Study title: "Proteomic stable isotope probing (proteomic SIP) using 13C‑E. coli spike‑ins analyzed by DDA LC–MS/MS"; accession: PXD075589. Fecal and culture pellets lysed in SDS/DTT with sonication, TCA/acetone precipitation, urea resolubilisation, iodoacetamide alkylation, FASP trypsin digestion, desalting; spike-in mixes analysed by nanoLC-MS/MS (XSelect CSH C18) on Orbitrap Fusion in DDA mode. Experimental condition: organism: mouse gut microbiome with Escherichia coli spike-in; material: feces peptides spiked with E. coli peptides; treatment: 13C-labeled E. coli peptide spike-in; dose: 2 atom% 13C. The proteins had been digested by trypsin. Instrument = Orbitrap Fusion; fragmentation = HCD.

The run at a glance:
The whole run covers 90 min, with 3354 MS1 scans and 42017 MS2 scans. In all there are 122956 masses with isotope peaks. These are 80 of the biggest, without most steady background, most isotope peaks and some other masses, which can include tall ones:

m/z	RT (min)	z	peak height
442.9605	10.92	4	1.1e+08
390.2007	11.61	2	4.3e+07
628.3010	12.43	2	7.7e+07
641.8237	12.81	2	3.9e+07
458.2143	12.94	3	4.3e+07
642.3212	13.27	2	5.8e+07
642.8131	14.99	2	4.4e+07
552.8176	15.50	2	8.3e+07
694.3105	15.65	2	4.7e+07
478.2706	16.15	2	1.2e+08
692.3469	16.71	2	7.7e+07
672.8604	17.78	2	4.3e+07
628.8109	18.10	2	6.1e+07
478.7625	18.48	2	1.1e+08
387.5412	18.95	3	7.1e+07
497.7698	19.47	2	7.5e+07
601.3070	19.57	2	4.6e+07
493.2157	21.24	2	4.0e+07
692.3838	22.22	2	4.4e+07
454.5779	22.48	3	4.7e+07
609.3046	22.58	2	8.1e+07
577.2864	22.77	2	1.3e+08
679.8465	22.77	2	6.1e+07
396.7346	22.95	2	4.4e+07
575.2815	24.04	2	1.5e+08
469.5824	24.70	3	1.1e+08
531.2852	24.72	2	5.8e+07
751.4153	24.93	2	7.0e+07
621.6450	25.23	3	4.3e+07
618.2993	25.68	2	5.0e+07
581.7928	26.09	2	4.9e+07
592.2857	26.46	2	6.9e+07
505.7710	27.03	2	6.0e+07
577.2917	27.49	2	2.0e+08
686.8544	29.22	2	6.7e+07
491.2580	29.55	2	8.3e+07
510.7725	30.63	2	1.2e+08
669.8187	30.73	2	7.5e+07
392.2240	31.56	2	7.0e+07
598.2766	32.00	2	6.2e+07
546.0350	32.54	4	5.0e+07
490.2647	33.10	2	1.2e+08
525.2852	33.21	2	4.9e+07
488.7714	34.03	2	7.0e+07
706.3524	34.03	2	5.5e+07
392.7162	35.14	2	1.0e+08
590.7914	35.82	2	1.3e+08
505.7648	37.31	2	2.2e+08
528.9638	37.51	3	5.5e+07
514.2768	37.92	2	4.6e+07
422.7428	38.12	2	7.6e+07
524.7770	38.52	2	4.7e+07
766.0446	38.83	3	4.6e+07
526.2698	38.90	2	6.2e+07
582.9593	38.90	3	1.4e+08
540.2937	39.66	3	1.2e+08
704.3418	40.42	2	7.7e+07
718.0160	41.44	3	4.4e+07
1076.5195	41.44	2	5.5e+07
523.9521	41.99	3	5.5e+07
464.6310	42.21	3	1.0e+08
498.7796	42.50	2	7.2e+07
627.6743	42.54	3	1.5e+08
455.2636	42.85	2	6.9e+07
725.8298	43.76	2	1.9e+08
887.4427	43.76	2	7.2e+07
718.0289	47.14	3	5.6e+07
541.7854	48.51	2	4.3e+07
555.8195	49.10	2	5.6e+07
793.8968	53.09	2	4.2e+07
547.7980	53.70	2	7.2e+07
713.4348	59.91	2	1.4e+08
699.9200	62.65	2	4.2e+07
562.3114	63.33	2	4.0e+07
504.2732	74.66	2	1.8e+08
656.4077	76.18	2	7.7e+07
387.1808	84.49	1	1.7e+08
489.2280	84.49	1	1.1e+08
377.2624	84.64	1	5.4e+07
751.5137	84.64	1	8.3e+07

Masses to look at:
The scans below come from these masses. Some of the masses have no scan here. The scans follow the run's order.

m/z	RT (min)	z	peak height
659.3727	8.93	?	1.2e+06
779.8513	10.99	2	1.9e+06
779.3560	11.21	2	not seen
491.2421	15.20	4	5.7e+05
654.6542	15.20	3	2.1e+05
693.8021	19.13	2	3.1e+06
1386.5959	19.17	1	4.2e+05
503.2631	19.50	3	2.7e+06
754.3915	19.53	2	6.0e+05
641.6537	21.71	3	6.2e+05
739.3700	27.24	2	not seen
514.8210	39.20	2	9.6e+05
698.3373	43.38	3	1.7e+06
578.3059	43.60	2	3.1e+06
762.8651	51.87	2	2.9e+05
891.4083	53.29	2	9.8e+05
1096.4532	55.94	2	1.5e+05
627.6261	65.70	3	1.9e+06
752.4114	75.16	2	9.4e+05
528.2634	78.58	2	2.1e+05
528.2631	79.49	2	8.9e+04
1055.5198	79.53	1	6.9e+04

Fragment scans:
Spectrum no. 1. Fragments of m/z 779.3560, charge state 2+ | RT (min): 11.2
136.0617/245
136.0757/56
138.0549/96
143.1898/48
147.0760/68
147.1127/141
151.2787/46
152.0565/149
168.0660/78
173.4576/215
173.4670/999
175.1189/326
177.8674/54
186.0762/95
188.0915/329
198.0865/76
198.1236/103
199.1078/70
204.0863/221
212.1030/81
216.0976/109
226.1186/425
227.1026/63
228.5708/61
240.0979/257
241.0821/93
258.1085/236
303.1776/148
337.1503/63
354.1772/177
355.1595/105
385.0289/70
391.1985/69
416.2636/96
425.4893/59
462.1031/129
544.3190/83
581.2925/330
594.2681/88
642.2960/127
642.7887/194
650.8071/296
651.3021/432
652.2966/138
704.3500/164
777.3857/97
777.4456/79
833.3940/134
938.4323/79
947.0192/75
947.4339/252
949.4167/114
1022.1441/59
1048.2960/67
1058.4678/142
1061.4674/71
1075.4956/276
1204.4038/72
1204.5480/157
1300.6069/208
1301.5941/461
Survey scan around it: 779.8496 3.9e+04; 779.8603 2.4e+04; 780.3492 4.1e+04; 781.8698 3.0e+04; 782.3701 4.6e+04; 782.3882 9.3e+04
Labelled peaks: {"y1": 175.1189, "b2-H2O": 240.0979, "b2-NH3": 241.0821, "b2": 258.1085, "y2": 303.1776, "b3-H2O": 337.1503, "QPQ internal": 354.1772, "b3": 355.1595, "y3": 416.2636, "y4": 544.3190, "y10-NH3(2+)": 642.2960, "y10(2+)": 650.8071, "y5": 704.3500, "y6": 833.3940, "y7": 947.4339, "y8-NH3": 1058.4678, "y8": 1075.4956, "y10": 1300.6069}
ID: EQPQQNEC(cam)QIQR - confident, 99%

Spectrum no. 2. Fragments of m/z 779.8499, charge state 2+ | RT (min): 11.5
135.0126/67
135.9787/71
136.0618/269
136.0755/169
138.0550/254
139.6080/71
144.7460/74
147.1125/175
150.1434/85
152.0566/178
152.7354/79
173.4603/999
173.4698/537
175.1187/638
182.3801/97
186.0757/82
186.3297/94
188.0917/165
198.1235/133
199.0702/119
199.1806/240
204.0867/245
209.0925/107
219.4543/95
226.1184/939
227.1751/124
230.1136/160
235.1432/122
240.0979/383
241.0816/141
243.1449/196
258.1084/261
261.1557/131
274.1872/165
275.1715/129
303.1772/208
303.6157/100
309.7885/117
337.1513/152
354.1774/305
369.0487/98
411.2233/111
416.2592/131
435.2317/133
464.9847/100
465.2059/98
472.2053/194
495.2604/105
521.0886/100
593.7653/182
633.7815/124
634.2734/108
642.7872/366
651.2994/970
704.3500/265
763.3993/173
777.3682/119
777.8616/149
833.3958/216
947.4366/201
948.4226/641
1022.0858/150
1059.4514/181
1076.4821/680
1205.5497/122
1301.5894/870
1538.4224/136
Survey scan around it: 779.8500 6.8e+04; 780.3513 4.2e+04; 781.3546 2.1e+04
Relative to scan 1, the neutral mass is about 0.99 Da heavier. The peaks in common include scan 1's b2, y1, y2, y3, y5 and y6. Moved by the same mass, divided by the ion's charge: scan 1's y7 to 948.4226, y8 to 1076.4821, y10 to 1301.5894, y10(2+) to 651.2994.
Labelled peaks: {"y1": 175.1187, "QP-CO internal": 198.1235, "QP internal": 226.1184, "a2": 230.1136, "b2-H2O": 240.0979, "b2-NH3": 241.0816, "b2": 258.1084, "y2": 303.1772, "b3-H2O": 337.1513, "QPQ internal": 354.1774, "y3": 416.2592, "b4-H2O": 465.2059, "y9-H2O(2+)": 593.7653, "y10-NH3(2+)": 642.7872, "y10(2+)": 651.2994, "y5": 704.3500, "y6": 833.3958, "y7": 948.4226, "y8-NH3": 1059.4514, "y8": 1076.4821, "y10": 1301.5894}
ID: EQPQQN(deam)EC(cam)QIQR - fairly confident, 90% or EQPQQ(deam)NEC(cam)QIQR - doubtful, 5%

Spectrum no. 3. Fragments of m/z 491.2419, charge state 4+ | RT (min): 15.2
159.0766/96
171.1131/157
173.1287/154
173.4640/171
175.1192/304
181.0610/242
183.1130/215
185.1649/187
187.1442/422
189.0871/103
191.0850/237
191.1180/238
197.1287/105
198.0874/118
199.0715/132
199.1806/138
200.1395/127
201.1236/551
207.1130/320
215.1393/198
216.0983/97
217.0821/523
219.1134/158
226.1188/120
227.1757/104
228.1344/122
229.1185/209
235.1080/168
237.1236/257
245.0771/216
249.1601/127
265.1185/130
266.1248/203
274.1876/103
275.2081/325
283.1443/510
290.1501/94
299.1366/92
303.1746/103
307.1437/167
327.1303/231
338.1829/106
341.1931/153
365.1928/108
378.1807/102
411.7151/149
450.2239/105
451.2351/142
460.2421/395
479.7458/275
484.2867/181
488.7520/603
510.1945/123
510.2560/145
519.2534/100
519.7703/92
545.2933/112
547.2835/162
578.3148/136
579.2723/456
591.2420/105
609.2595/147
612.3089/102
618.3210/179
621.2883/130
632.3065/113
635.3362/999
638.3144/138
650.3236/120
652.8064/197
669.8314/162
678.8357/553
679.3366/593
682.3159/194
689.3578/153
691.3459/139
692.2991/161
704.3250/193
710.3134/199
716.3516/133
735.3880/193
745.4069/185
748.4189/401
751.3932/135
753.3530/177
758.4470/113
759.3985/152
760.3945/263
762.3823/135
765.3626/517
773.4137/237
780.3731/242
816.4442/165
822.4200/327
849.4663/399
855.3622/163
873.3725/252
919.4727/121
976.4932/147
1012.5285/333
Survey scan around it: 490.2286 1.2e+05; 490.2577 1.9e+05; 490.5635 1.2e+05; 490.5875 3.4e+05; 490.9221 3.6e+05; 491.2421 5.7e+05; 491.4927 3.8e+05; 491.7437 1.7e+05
Labelled peaks: {"a2": 217.0821, "b2": 245.0771, "GAH internal": 266.1248, "GPSG internal": 299.1366, "HVT internal": 338.1829, "y3": 341.1931, "GAHV internal": 365.1928, "y8(2+)": 411.7151, "y9-H2O(2+)": 451.2351, "y9(2+)": 460.2421, "y10-H2O(2+)": 479.7458, "y10(2+)": 488.7520, "b5": 510.1945, "y11(2+)": 545.2933, "b6": 609.2595, "a7": 682.3159, "b7-H2O": 692.2991, "b7": 710.3134, "y7": 735.3880, "y8": 822.4200, "b8-H2O": 855.3622, "b8": 873.3725, "y9": 919.4727, "y10": 976.4932}
ID: DEGAHVTYLGPSGSHIGHK - confident, 99%

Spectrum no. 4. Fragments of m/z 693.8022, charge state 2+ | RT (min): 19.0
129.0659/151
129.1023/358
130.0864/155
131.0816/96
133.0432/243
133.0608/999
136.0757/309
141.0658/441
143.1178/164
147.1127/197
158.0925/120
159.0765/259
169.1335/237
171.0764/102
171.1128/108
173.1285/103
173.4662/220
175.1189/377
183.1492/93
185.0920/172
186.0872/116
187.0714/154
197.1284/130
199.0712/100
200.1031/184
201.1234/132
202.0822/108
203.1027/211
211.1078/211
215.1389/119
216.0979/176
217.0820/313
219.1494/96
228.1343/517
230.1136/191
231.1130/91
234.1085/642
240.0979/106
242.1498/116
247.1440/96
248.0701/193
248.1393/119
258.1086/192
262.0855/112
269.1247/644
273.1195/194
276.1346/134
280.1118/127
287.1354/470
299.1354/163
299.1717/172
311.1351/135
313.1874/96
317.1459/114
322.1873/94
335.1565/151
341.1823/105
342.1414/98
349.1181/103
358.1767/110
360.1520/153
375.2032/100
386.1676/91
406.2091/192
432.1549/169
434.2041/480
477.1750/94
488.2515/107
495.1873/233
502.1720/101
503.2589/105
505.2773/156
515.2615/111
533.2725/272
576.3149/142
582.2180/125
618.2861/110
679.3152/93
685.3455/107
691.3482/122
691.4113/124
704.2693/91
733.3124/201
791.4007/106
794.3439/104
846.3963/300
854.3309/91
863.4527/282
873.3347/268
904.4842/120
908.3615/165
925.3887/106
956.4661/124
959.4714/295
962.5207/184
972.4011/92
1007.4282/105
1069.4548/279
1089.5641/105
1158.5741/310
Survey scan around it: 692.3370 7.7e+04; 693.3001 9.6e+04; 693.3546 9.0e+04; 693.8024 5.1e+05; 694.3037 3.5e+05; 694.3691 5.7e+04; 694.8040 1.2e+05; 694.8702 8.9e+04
Labelled peaks: {"a2": 131.0816, "imm(C(cam))": 133.0432, "y1": 133.0608, "b2-H2O": 141.0658, "b2": 159.0765, "y2-H2O": 216.0979, "y2-NH3": 217.0820, "y2": 234.1085, "b3-H2O": 269.1247, "SNA internal": 273.1195, "b3": 287.1354, "y3-H2O": 317.1459, "y3": 335.1565, "SC(cam)T internal": 349.1181, "SNAS internal": 360.1520, "QFV internal": 375.2032, "a4": 406.2091, "b4": 434.2041, "y4-H2O": 477.1750, "y4": 495.1873, "a5": 505.2773, "b5-H2O": 515.2615, "b5": 533.2725, "y5": 582.2180, "y8": 854.3309}
ID: GTQFVSNASC(cam)TTN - confident, 99%

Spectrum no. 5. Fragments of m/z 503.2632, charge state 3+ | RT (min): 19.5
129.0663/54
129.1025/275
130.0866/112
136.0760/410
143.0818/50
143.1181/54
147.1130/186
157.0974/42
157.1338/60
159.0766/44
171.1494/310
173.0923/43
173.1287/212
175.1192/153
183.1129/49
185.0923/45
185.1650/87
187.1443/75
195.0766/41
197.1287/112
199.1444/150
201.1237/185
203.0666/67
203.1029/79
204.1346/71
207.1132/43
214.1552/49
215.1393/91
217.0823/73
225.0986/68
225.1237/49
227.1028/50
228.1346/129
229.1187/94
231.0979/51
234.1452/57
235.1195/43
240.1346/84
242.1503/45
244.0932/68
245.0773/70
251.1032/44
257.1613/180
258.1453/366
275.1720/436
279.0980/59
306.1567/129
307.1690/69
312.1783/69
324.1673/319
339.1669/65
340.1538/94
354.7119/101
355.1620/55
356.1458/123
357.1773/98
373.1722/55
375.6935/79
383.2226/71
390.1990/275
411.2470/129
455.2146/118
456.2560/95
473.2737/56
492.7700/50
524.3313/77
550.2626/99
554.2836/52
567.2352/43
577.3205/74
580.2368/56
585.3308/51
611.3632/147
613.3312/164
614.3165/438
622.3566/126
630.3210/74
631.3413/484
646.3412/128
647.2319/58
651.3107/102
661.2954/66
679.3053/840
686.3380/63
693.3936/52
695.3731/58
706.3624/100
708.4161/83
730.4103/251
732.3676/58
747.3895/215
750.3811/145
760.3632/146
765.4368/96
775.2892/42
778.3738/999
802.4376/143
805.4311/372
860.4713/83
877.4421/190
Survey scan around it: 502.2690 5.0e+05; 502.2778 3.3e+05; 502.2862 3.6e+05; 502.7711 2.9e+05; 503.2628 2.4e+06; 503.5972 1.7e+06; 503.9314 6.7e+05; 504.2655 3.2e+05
Labelled peaks: {"y1-H2O": 129.1025, "y1-NH3": 130.0866, "y1": 147.1130, "VV-CO internal": 171.1494, "VV internal": 199.1444, "EV-CO internal": 201.1237, "QL-CO internal": 214.1552, "SH internal": 225.0986, "PE internal": 227.1028, "VQ internal": 228.1346, "EV internal": 229.1187, "HP internal": 235.1195, "QL internal": 242.1503, "DQ internal": 244.0932, "y2-H2O": 257.1613, "y2-NH3": 258.1453, "y2": 275.1720, "b3-H2O": 306.1567, "y5-H2O(2+)": 307.1690, "b3": 324.1673, "b6(2+)": 340.1538, "PEE internal": 356.1458, "QLD internal": 357.1773, "y3-NH3": 373.1722, "y3": 390.1990, "PEEV internal": 455.2146, "b5": 550.2626, "PEEVV internal": 554.2836, "y5-H2O": 613.3312, "y5-NH3": 614.3165, "y5": 631.3413, "a6": 651.3107, "b6-H2O": 661.2954, "b6": 679.3053, "y6": 730.4103, "a7": 750.3811, "b7-H2O": 760.3632, "b7": 778.3738, "b8": 877.4421}
ID: VSHPEEVVQLDQK - confident, 99%

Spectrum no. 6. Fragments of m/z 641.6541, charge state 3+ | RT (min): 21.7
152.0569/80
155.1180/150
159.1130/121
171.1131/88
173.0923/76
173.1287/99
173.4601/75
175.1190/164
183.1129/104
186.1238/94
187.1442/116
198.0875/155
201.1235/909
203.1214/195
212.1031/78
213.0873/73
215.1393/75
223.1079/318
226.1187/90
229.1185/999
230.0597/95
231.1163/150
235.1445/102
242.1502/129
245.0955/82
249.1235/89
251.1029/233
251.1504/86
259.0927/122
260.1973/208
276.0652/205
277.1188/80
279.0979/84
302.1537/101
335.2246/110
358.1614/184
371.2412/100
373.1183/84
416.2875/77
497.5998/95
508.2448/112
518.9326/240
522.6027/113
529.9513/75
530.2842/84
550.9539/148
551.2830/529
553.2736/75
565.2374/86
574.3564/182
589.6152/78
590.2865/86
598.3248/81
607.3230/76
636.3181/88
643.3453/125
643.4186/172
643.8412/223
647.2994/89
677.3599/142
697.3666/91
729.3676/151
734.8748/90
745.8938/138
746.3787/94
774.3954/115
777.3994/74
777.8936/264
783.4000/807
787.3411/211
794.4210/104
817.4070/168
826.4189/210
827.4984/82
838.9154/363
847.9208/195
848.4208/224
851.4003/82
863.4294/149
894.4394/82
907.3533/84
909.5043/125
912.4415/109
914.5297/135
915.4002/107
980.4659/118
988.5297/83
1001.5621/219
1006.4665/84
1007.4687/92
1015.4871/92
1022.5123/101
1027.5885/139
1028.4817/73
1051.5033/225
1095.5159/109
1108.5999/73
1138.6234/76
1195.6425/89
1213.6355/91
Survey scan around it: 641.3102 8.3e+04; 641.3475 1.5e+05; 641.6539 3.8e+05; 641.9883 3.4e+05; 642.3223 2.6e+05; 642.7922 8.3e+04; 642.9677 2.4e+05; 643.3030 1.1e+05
Labelled peaks: {"a2": 201.1235, "b2": 229.1185, "y2": 260.1973, "b3": 358.1614, "y4": 416.2875, "y17(3+)": 522.6027, "PDSAGH internal": 565.2374, "y6": 574.3564, "y13(2+)": 598.3248, "y15(2+)": 677.3599, "y16(2+)": 734.8748, "y17-H2O(2+)": 774.3954, "y17(2+)": 783.4000, "y9": 827.4984, "y18-H2O(2+)": 838.9154, "y18(2+)": 847.9208, "y18(2+) 13C": 848.4208, "y19(2+)": 912.4415, "y10": 914.5297, "y11": 1001.5621, "y12": 1138.6234, "y13": 1195.6425}
ID: VEEPDSAGHSSGPVSAGVIK - confident, 99%

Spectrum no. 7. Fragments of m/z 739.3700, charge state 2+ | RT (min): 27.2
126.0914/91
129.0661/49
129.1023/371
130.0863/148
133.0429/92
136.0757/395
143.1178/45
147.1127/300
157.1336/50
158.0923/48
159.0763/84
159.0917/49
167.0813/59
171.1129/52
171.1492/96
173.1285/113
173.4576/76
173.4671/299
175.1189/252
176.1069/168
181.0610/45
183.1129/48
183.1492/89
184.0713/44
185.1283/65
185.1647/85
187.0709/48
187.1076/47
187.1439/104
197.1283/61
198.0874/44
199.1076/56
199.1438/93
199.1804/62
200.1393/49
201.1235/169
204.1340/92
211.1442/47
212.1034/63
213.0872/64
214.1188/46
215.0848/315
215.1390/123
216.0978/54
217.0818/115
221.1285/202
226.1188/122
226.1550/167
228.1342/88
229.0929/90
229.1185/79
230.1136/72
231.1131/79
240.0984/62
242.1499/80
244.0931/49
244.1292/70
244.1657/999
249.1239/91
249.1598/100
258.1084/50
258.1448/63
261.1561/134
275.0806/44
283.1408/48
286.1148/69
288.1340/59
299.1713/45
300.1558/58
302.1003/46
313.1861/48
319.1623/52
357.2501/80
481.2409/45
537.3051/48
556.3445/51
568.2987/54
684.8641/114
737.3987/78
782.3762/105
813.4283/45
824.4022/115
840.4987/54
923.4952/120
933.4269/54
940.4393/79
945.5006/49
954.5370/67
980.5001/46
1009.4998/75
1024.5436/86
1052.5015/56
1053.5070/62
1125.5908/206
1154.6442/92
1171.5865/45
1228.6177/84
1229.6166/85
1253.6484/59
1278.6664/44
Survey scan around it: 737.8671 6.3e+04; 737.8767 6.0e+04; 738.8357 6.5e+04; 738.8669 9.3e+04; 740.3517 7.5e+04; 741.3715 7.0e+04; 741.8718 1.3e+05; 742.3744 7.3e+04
Labelled peaks: {"y1-H2O": 129.1023, "y1-NH3": 130.0863, "imm(C(cam))": 133.0429, "y1": 147.1127, "TGG-H2O internal": 198.0874, "TGG internal": 216.0978, "a2": 221.1285, "y2-H2O": 226.1550, "b2-H2O": 231.1131, "y2": 244.1657, "b2": 249.1239, "GGC(cam) internal": 275.0806, "NGN internal": 286.1148, "b3-H2O": 288.1340, "LQA internal": 313.1861, "y3": 357.2501, "y5": 556.3445, "y8": 840.4987, "y9": 954.5370, "y11": 1171.5865, "y12": 1228.6177, "y12 13C": 1229.6166}
ID: FTGGC(cam)NGNLQAIPK selected as M+1 - confident, 99%

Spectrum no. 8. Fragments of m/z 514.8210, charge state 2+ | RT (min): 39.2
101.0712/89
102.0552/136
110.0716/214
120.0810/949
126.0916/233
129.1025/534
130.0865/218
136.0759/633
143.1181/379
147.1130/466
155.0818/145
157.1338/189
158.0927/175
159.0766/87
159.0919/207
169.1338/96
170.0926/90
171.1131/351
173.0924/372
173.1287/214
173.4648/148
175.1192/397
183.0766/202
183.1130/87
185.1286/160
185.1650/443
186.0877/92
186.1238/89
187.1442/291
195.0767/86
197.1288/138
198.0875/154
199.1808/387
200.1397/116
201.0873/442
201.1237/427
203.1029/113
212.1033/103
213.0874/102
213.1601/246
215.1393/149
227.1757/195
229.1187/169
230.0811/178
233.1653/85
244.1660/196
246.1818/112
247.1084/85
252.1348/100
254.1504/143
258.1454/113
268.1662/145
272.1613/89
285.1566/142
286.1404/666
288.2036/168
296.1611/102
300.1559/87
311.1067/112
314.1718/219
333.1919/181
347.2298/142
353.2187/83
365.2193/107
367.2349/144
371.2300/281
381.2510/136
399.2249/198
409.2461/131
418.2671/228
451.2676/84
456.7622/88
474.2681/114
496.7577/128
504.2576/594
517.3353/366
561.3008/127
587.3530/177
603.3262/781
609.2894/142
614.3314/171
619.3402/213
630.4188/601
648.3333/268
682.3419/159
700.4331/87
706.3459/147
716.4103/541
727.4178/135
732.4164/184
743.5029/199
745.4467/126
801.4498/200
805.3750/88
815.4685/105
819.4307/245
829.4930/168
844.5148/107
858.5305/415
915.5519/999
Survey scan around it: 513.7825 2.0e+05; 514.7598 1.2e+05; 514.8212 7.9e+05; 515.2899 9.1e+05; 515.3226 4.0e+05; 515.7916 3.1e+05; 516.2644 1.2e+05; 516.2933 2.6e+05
Labelled peaks: {"y1-H2O": 129.1025, "y1-NH3": 130.0865, "a2": 143.1181, "y1": 147.1130, "b2": 171.1131, "y2": 246.1818, "VAT-H2O internal": 254.1504, "a3": 258.1454, "VAT internal": 272.1613, "b3": 286.1404, "y3": 347.2298, "a4": 371.2300, "b4": 399.2249, "y4": 418.2671, "y5": 517.3353, "y6": 630.4188, "y7": 743.5029, "y8": 858.5305, "y9": 915.5519}
ID: IGDIIVATVK - confident, 99%

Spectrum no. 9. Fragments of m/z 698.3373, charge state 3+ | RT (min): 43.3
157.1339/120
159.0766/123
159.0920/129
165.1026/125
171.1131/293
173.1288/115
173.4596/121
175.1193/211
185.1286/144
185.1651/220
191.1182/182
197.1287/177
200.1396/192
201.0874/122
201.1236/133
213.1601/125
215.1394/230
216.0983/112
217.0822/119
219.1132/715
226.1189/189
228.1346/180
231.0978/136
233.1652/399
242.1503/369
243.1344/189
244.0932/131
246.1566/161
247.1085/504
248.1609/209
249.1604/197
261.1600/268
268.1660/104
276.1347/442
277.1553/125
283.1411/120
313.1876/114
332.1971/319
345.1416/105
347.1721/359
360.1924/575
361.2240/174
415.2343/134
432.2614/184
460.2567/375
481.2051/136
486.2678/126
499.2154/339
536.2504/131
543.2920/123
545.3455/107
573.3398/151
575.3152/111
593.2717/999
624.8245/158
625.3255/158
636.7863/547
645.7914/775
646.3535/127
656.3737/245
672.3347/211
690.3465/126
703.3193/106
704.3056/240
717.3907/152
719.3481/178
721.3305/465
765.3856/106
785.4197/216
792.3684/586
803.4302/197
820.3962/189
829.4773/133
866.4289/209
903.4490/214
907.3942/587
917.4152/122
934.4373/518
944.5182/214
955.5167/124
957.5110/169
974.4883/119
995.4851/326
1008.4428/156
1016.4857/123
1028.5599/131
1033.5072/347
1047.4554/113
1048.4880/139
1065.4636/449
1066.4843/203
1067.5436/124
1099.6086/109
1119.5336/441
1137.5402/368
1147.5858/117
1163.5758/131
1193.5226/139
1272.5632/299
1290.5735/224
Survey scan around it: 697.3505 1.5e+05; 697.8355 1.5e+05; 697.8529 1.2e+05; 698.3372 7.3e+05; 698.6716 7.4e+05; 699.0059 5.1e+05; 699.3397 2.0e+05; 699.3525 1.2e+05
Labelled peaks: no assignments
ID: no peptide assigned

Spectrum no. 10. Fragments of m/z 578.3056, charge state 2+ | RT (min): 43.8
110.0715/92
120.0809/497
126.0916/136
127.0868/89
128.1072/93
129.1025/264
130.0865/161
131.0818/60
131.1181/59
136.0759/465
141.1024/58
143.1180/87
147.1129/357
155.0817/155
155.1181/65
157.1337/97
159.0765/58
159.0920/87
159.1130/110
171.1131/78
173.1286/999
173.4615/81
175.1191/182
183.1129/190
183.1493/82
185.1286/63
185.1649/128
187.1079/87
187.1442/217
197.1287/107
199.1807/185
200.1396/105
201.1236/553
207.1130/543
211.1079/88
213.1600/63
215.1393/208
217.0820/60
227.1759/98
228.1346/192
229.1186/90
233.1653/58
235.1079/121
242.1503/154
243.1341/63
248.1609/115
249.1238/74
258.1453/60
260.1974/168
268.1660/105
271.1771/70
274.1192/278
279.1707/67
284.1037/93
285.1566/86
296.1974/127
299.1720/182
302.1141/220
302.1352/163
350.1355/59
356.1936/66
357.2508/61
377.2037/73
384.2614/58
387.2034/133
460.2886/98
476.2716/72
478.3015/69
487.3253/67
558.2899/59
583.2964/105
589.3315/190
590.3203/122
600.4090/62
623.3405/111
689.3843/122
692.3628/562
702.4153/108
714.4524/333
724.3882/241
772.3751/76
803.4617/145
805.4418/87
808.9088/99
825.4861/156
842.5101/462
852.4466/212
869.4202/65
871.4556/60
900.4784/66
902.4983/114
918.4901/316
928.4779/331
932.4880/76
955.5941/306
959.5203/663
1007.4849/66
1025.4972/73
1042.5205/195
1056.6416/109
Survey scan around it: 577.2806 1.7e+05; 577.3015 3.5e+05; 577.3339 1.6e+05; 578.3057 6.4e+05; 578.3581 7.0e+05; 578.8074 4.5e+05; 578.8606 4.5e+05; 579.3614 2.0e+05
Labelled peaks: {"imm(F)": 120.0809, "y1-H2O": 129.1025, "y1-NH3": 130.0865, "y1": 147.1129, "a2": 200.1396, "b2-NH3": 211.1079, "b2": 228.1346, "y2": 248.1609, "b3": 285.1566, "y3": 377.2037, "y4": 476.2716, "y5": 623.3405, "y6": 724.3882, "y7": 871.4556, "y8": 928.4779, "y9-NH3": 1025.4972, "y9": 1042.5205}
ID: INGFTFVETK - confident, 99%
Probably co-isolated: VTIQNLQVLK/2 at m/z 578.36, with b2 201.1236, y2 260.1974, y4 487.3253, y5 600.4090, y6 714.4524, y7 842.5101, y8 955.5941, y9 1056.6416

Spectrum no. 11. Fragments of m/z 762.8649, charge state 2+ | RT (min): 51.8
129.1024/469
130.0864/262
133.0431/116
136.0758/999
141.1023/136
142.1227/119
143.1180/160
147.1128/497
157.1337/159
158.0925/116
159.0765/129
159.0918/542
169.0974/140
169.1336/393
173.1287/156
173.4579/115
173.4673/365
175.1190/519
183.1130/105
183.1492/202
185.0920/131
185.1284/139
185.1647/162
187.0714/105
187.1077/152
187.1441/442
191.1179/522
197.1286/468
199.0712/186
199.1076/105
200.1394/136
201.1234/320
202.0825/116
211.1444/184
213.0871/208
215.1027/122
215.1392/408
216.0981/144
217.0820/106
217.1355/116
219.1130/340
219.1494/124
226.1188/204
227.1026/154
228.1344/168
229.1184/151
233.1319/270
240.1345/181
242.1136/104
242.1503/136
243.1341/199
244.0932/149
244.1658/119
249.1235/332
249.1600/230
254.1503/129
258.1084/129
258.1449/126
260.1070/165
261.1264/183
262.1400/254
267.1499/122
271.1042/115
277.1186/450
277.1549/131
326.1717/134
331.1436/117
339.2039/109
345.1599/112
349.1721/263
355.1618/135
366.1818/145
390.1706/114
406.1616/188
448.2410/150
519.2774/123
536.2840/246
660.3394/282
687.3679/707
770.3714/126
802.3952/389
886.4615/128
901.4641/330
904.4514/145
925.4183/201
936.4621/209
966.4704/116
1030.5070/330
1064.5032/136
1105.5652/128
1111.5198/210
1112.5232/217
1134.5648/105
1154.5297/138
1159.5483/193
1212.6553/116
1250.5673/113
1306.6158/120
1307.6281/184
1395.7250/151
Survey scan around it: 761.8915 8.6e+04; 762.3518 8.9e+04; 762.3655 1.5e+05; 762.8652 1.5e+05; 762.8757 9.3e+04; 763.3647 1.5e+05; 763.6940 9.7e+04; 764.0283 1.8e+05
Labelled peaks: {"y1-H2O": 129.1024, "y1-NH3": 130.0864, "y1": 147.1128, "a2": 191.1179, "b2": 219.1130, "PAA internal": 240.1345, "AAV internal": 242.1503, "AVS internal": 258.1449, "y2": 262.1400, "PAAV internal": 339.2039, "y3": 349.1721, "DPAA internal": 355.1618, "b3": 366.1818, "FEE internal": 406.1616, "y4": 448.2410, "y5": 519.2774, "y7": 687.3679, "y8": 802.3952, "y9": 901.4641, "y10": 1030.5070, "y11": 1159.5483, "y12": 1306.6158, "y12 13C": 1307.6281}
ID: AFFEEVDPAAVSDK - confident, 99%

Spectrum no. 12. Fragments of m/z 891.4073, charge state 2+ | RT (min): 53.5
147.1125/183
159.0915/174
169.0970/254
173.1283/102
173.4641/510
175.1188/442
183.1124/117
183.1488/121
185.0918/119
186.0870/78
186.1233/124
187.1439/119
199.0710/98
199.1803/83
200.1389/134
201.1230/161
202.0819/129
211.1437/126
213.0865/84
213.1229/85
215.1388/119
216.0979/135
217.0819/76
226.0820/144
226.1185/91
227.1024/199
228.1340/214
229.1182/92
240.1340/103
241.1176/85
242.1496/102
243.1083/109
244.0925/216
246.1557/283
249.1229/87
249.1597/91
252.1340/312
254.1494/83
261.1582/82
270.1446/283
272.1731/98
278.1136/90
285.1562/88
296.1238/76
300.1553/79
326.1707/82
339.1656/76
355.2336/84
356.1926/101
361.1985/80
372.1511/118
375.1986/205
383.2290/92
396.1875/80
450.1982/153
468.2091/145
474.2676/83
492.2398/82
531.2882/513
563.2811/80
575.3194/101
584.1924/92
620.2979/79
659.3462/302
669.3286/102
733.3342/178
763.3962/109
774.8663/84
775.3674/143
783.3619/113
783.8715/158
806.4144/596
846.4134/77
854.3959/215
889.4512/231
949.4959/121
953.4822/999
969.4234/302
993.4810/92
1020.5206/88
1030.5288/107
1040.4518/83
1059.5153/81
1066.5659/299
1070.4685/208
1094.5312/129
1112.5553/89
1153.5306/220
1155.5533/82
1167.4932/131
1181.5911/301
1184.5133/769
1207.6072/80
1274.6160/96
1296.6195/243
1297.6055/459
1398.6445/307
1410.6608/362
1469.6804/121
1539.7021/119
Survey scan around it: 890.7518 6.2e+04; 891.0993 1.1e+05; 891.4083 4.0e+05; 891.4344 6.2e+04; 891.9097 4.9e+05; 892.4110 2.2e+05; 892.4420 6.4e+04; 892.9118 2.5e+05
Labelled peaks: {"y1": 175.1188, "b3-NH3": 226.0820, "b3": 243.1083, "y2": 246.1557, "QGV internal": 285.1562, "VEA internal": 300.1553, "b4": 372.1511, "y3": 375.1986, "y4": 474.2676, "y5": 531.2882, "b6-NH3": 584.1924, "y6": 659.3462, "y7": 806.4144, "y8": 953.4822, "y9": 1066.5659, "y10": 1181.5911, "y11": 1296.6195, "y12": 1410.6608, "y13": 1539.7021}
ID: GANENDDIFFQGVEAR - confident, 99%

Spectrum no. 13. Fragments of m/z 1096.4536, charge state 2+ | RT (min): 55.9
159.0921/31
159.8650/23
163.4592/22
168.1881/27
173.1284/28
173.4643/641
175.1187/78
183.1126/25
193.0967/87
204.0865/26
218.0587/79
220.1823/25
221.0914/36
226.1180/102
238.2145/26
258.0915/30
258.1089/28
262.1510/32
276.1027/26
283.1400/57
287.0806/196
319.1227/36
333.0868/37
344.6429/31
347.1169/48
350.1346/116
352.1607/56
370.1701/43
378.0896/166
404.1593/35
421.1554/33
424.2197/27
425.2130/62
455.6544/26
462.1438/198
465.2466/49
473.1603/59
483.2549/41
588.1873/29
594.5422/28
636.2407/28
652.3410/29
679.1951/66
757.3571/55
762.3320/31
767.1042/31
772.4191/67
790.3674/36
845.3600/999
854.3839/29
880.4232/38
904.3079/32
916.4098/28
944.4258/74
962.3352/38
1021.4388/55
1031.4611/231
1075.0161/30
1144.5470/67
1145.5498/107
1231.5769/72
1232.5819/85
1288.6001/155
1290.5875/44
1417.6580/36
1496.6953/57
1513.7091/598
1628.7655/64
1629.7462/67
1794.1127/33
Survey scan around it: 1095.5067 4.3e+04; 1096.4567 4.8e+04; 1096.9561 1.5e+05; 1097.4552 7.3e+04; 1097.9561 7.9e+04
Labelled peaks: {"imm(W)": 159.0921, "y1": 175.1187, "b2": 218.0587, "PQ internal": 226.1180, "PC(cam) internal": 258.0915, "y2": 262.1510, "PQG internal": 283.1400, "C(cam)W-CO internal": 319.1227, "C(cam)W internal": 347.1169, "PQGS internal": 370.1701, "b3": 378.0896, "PC(cam)Y internal": 421.1554, "y3": 425.2130, "C(cam)WD internal": 462.1438, "PQGSI internal": 483.2549, "b5": 679.1951, "y13(2+)": 757.3571, "y6": 845.3600, "b7": 904.3079, "y7": 944.4258, "y8": 1031.4611, "y9": 1144.5470, "y10": 1231.5769, "y10 13C": 1232.5819, "y11": 1288.6001, "y13-NH3": 1496.6953, "y13": 1513.7091}
ID: GC(cam)C(cam)WDPQGSISVPC(cam)YYSR - confident, 99%

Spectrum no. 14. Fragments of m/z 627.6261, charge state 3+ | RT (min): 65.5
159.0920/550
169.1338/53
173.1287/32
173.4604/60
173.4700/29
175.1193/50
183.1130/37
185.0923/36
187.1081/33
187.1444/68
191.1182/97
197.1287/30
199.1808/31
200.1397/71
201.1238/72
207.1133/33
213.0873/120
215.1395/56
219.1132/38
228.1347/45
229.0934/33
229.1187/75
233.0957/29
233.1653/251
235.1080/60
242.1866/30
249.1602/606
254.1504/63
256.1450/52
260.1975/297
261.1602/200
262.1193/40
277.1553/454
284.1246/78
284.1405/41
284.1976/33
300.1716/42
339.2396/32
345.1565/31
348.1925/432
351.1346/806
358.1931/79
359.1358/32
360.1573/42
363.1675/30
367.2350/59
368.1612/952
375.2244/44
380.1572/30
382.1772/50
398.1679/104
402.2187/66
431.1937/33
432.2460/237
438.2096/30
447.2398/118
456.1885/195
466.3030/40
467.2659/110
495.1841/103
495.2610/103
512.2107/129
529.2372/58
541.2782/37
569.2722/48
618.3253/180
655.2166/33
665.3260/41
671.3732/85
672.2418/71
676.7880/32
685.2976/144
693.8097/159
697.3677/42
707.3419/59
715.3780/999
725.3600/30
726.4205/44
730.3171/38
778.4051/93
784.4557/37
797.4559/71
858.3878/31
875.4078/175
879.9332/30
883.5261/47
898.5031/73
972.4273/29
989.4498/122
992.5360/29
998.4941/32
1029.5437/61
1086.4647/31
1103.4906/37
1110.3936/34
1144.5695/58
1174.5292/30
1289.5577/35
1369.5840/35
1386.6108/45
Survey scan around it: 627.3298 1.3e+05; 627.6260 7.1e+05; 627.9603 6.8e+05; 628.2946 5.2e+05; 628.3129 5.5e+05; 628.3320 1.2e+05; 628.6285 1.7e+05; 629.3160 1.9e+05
Labelled peaks: {"imm(W)": 159.0920, "PD-CO internal": 185.0923, "AF-CO internal": 191.1182, "DL-CO internal": 201.1238, "YA-CO internal": 207.1133, "PD internal": 213.0873, "AF internal": 219.1132, "NN internal": 229.0934, "DL internal": 229.1187, "YA internal": 235.1080, "y2-H2O": 242.1866, "a2": 249.1602, "PW-CO internal": 256.1450, "y2": 260.1975, "b2": 277.1553, "PDA internal": 284.1246, "PW internal": 284.1405, "b3": 348.1925, "y6(2+)": 358.1931, "WGD internal": 359.1358, "FPD internal": 360.1573, "y3": 375.2244, "YAF internal": 382.1772, "PDAN internal": 398.1679, "AFPD internal": 431.1937, "y4": 432.2460, "y7(2+)": 438.2096, "PWGD internal": 456.1885, "a4": 467.2659, "b4": 495.2610, "PDANN internal": 512.2107, "PWGDL internal": 569.2722, "y5": 618.3253, "PDANNC(cam) internal": 672.2418, "y12-NH3(2+)": 685.2976, "y12(2+)": 693.8097, "y6-H2O": 697.3677, "b6": 707.3419, "y6": 715.3780, "y7-NH3": 858.3878, "y7": 875.4078, "y8-NH3": 972.4273, "y8": 989.4498, "y9-NH3": 1086.4647, "y9": 1103.4906, "y10": 1174.5292, "y11": 1289.5577, "y12-NH3": 1369.5840, "y12": 1386.6108}
ID: IYAFPDANNC(cam)PWGDLK - leaning, 75%

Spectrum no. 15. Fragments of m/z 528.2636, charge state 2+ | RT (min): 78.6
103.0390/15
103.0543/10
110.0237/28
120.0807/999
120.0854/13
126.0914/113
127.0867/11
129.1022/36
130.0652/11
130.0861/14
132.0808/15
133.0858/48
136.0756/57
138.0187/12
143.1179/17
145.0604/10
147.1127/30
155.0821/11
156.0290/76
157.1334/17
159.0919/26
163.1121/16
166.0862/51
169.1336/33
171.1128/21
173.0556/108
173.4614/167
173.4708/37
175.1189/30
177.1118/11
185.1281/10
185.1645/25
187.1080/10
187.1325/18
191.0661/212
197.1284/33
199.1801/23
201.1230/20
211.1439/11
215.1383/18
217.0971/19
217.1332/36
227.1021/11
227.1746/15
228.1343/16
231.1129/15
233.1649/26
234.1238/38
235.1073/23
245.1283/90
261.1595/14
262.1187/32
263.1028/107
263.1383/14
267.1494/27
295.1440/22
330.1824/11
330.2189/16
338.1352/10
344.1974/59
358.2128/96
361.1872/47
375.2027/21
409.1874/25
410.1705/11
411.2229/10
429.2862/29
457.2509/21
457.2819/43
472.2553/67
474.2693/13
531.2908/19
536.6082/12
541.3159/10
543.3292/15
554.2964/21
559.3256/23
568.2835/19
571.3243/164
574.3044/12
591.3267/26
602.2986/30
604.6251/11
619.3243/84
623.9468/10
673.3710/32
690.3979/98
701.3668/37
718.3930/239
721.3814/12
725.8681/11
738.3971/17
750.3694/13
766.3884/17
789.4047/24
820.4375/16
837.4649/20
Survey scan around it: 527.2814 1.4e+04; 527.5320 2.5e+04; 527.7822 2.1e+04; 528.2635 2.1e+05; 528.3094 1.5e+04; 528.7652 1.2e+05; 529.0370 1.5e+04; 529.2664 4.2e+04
Labelled peaks: {"imm(F)": 120.0807, "a2": 169.1336, "y2-H2O": 173.0556, "y2": 191.0661, "b2": 197.1284, "PF-CO internal": 217.1332, "IN internal": 228.1343, "FI-CO internal": 233.1649, "NF-CO internal": 234.1238, "FD-CO internal": 235.1073, "PF internal": 245.1283, "FI internal": 261.1595, "NF internal": 262.1187, "FD internal": 263.1028, "FF-CO internal": 267.1494, "FF internal": 295.1440, "y3": 338.1352, "b3": 344.1974, "PFI internal": 358.2128, "FIN internal": 375.2027, "NFF internal": 409.1874, "FFD internal": 410.1705, "a4": 429.2862, "b4": 457.2819, "PFIN internal": 472.2553, "a5": 543.3292, "b5-NH3": 554.2964, "b5": 571.3243, "PFINF internal": 619.3243, "a6": 690.3979, "b6-NH3": 701.3668, "b6": 718.3930, "PFINFF internal": 766.3884}
ID: VPFINFFDG - confident, 98%

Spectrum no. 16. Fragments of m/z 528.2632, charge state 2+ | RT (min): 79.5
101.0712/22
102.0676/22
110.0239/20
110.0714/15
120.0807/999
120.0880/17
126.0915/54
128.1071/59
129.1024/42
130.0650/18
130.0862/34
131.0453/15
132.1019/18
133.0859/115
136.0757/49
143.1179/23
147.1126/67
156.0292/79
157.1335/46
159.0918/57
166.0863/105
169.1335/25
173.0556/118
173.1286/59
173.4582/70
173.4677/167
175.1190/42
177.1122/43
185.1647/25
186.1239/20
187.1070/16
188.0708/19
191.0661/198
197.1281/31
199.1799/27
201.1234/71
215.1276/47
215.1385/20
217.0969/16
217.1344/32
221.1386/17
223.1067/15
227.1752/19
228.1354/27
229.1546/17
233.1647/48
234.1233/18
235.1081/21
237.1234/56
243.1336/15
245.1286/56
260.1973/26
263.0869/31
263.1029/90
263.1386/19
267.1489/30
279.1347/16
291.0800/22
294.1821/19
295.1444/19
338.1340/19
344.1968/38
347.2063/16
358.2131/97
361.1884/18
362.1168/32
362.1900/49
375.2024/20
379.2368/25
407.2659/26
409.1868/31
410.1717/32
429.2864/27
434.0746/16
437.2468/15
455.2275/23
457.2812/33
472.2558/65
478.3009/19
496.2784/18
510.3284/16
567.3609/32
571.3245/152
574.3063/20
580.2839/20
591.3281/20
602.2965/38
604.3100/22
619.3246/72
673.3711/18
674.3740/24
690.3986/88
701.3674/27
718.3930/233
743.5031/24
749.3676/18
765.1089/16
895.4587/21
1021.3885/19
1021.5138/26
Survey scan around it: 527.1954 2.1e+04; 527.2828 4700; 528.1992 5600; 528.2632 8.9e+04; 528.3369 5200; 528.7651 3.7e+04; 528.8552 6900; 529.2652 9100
Same precursor as scan 15. Shared peaks include that scan's b2, b3, b4, b5, b6, y2 and y3.
Labelled peaks: {"imm(F)": 120.0807, "a2": 169.1335, "y2-H2O": 173.0556, "y2": 191.0661, "b2": 197.1281, "y3": 338.1340, "b3": 344.1968, "PFI internal": 358.2131, "FIN internal": 375.2024, "NFF internal": 409.1868, "FFD internal": 410.1717, "a4": 429.2864, "b4": 457.2812, "PFIN internal": 472.2558, "b5": 571.3245, "PFINF internal": 619.3246, "a6": 690.3986, "b6-NH3": 701.3674, "b6": 718.3930}
ID: VPFINFFDG - confident, 99%

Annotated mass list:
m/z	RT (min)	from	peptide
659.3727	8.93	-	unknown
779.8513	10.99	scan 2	EQPQQN(deam)EC(cam)QIQR (site uncertain)
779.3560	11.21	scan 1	EQPQQNEC(cam)QIQR
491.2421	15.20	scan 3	DEGAHVTYLGPSGSHIGHK
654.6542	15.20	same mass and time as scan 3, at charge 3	DEGAHVTYLGPSGSHIGHK
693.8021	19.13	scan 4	GTQFVSNASC(cam)TTN
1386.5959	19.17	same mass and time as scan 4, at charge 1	GTQFVSNASC(cam)TTN
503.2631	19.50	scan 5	VSHPEEVVQLDQK
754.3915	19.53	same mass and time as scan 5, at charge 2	VSHPEEVVQLDQK
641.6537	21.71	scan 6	VEEPDSAGHSSGPVSAGVIK
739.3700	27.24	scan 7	FTGGC(cam)NGNLQAIPK selected as M+1
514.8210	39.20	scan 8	IGDIIVATVK
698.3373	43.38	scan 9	unknown
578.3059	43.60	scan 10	INGFTFVETK
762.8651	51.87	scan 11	AFFEEVDPAAVSDK
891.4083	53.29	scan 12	GANENDDIFFQGVEAR
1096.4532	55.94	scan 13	GC(cam)C(cam)WDPQGSISVPC(cam)YYSR
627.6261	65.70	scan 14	IYAFPDANNC(cam)PWGDLK (uncertain)
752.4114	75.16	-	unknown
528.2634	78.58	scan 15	VPFINFFDG
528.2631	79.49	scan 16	VPFINFFDG
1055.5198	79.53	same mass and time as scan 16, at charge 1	VPFINFFDG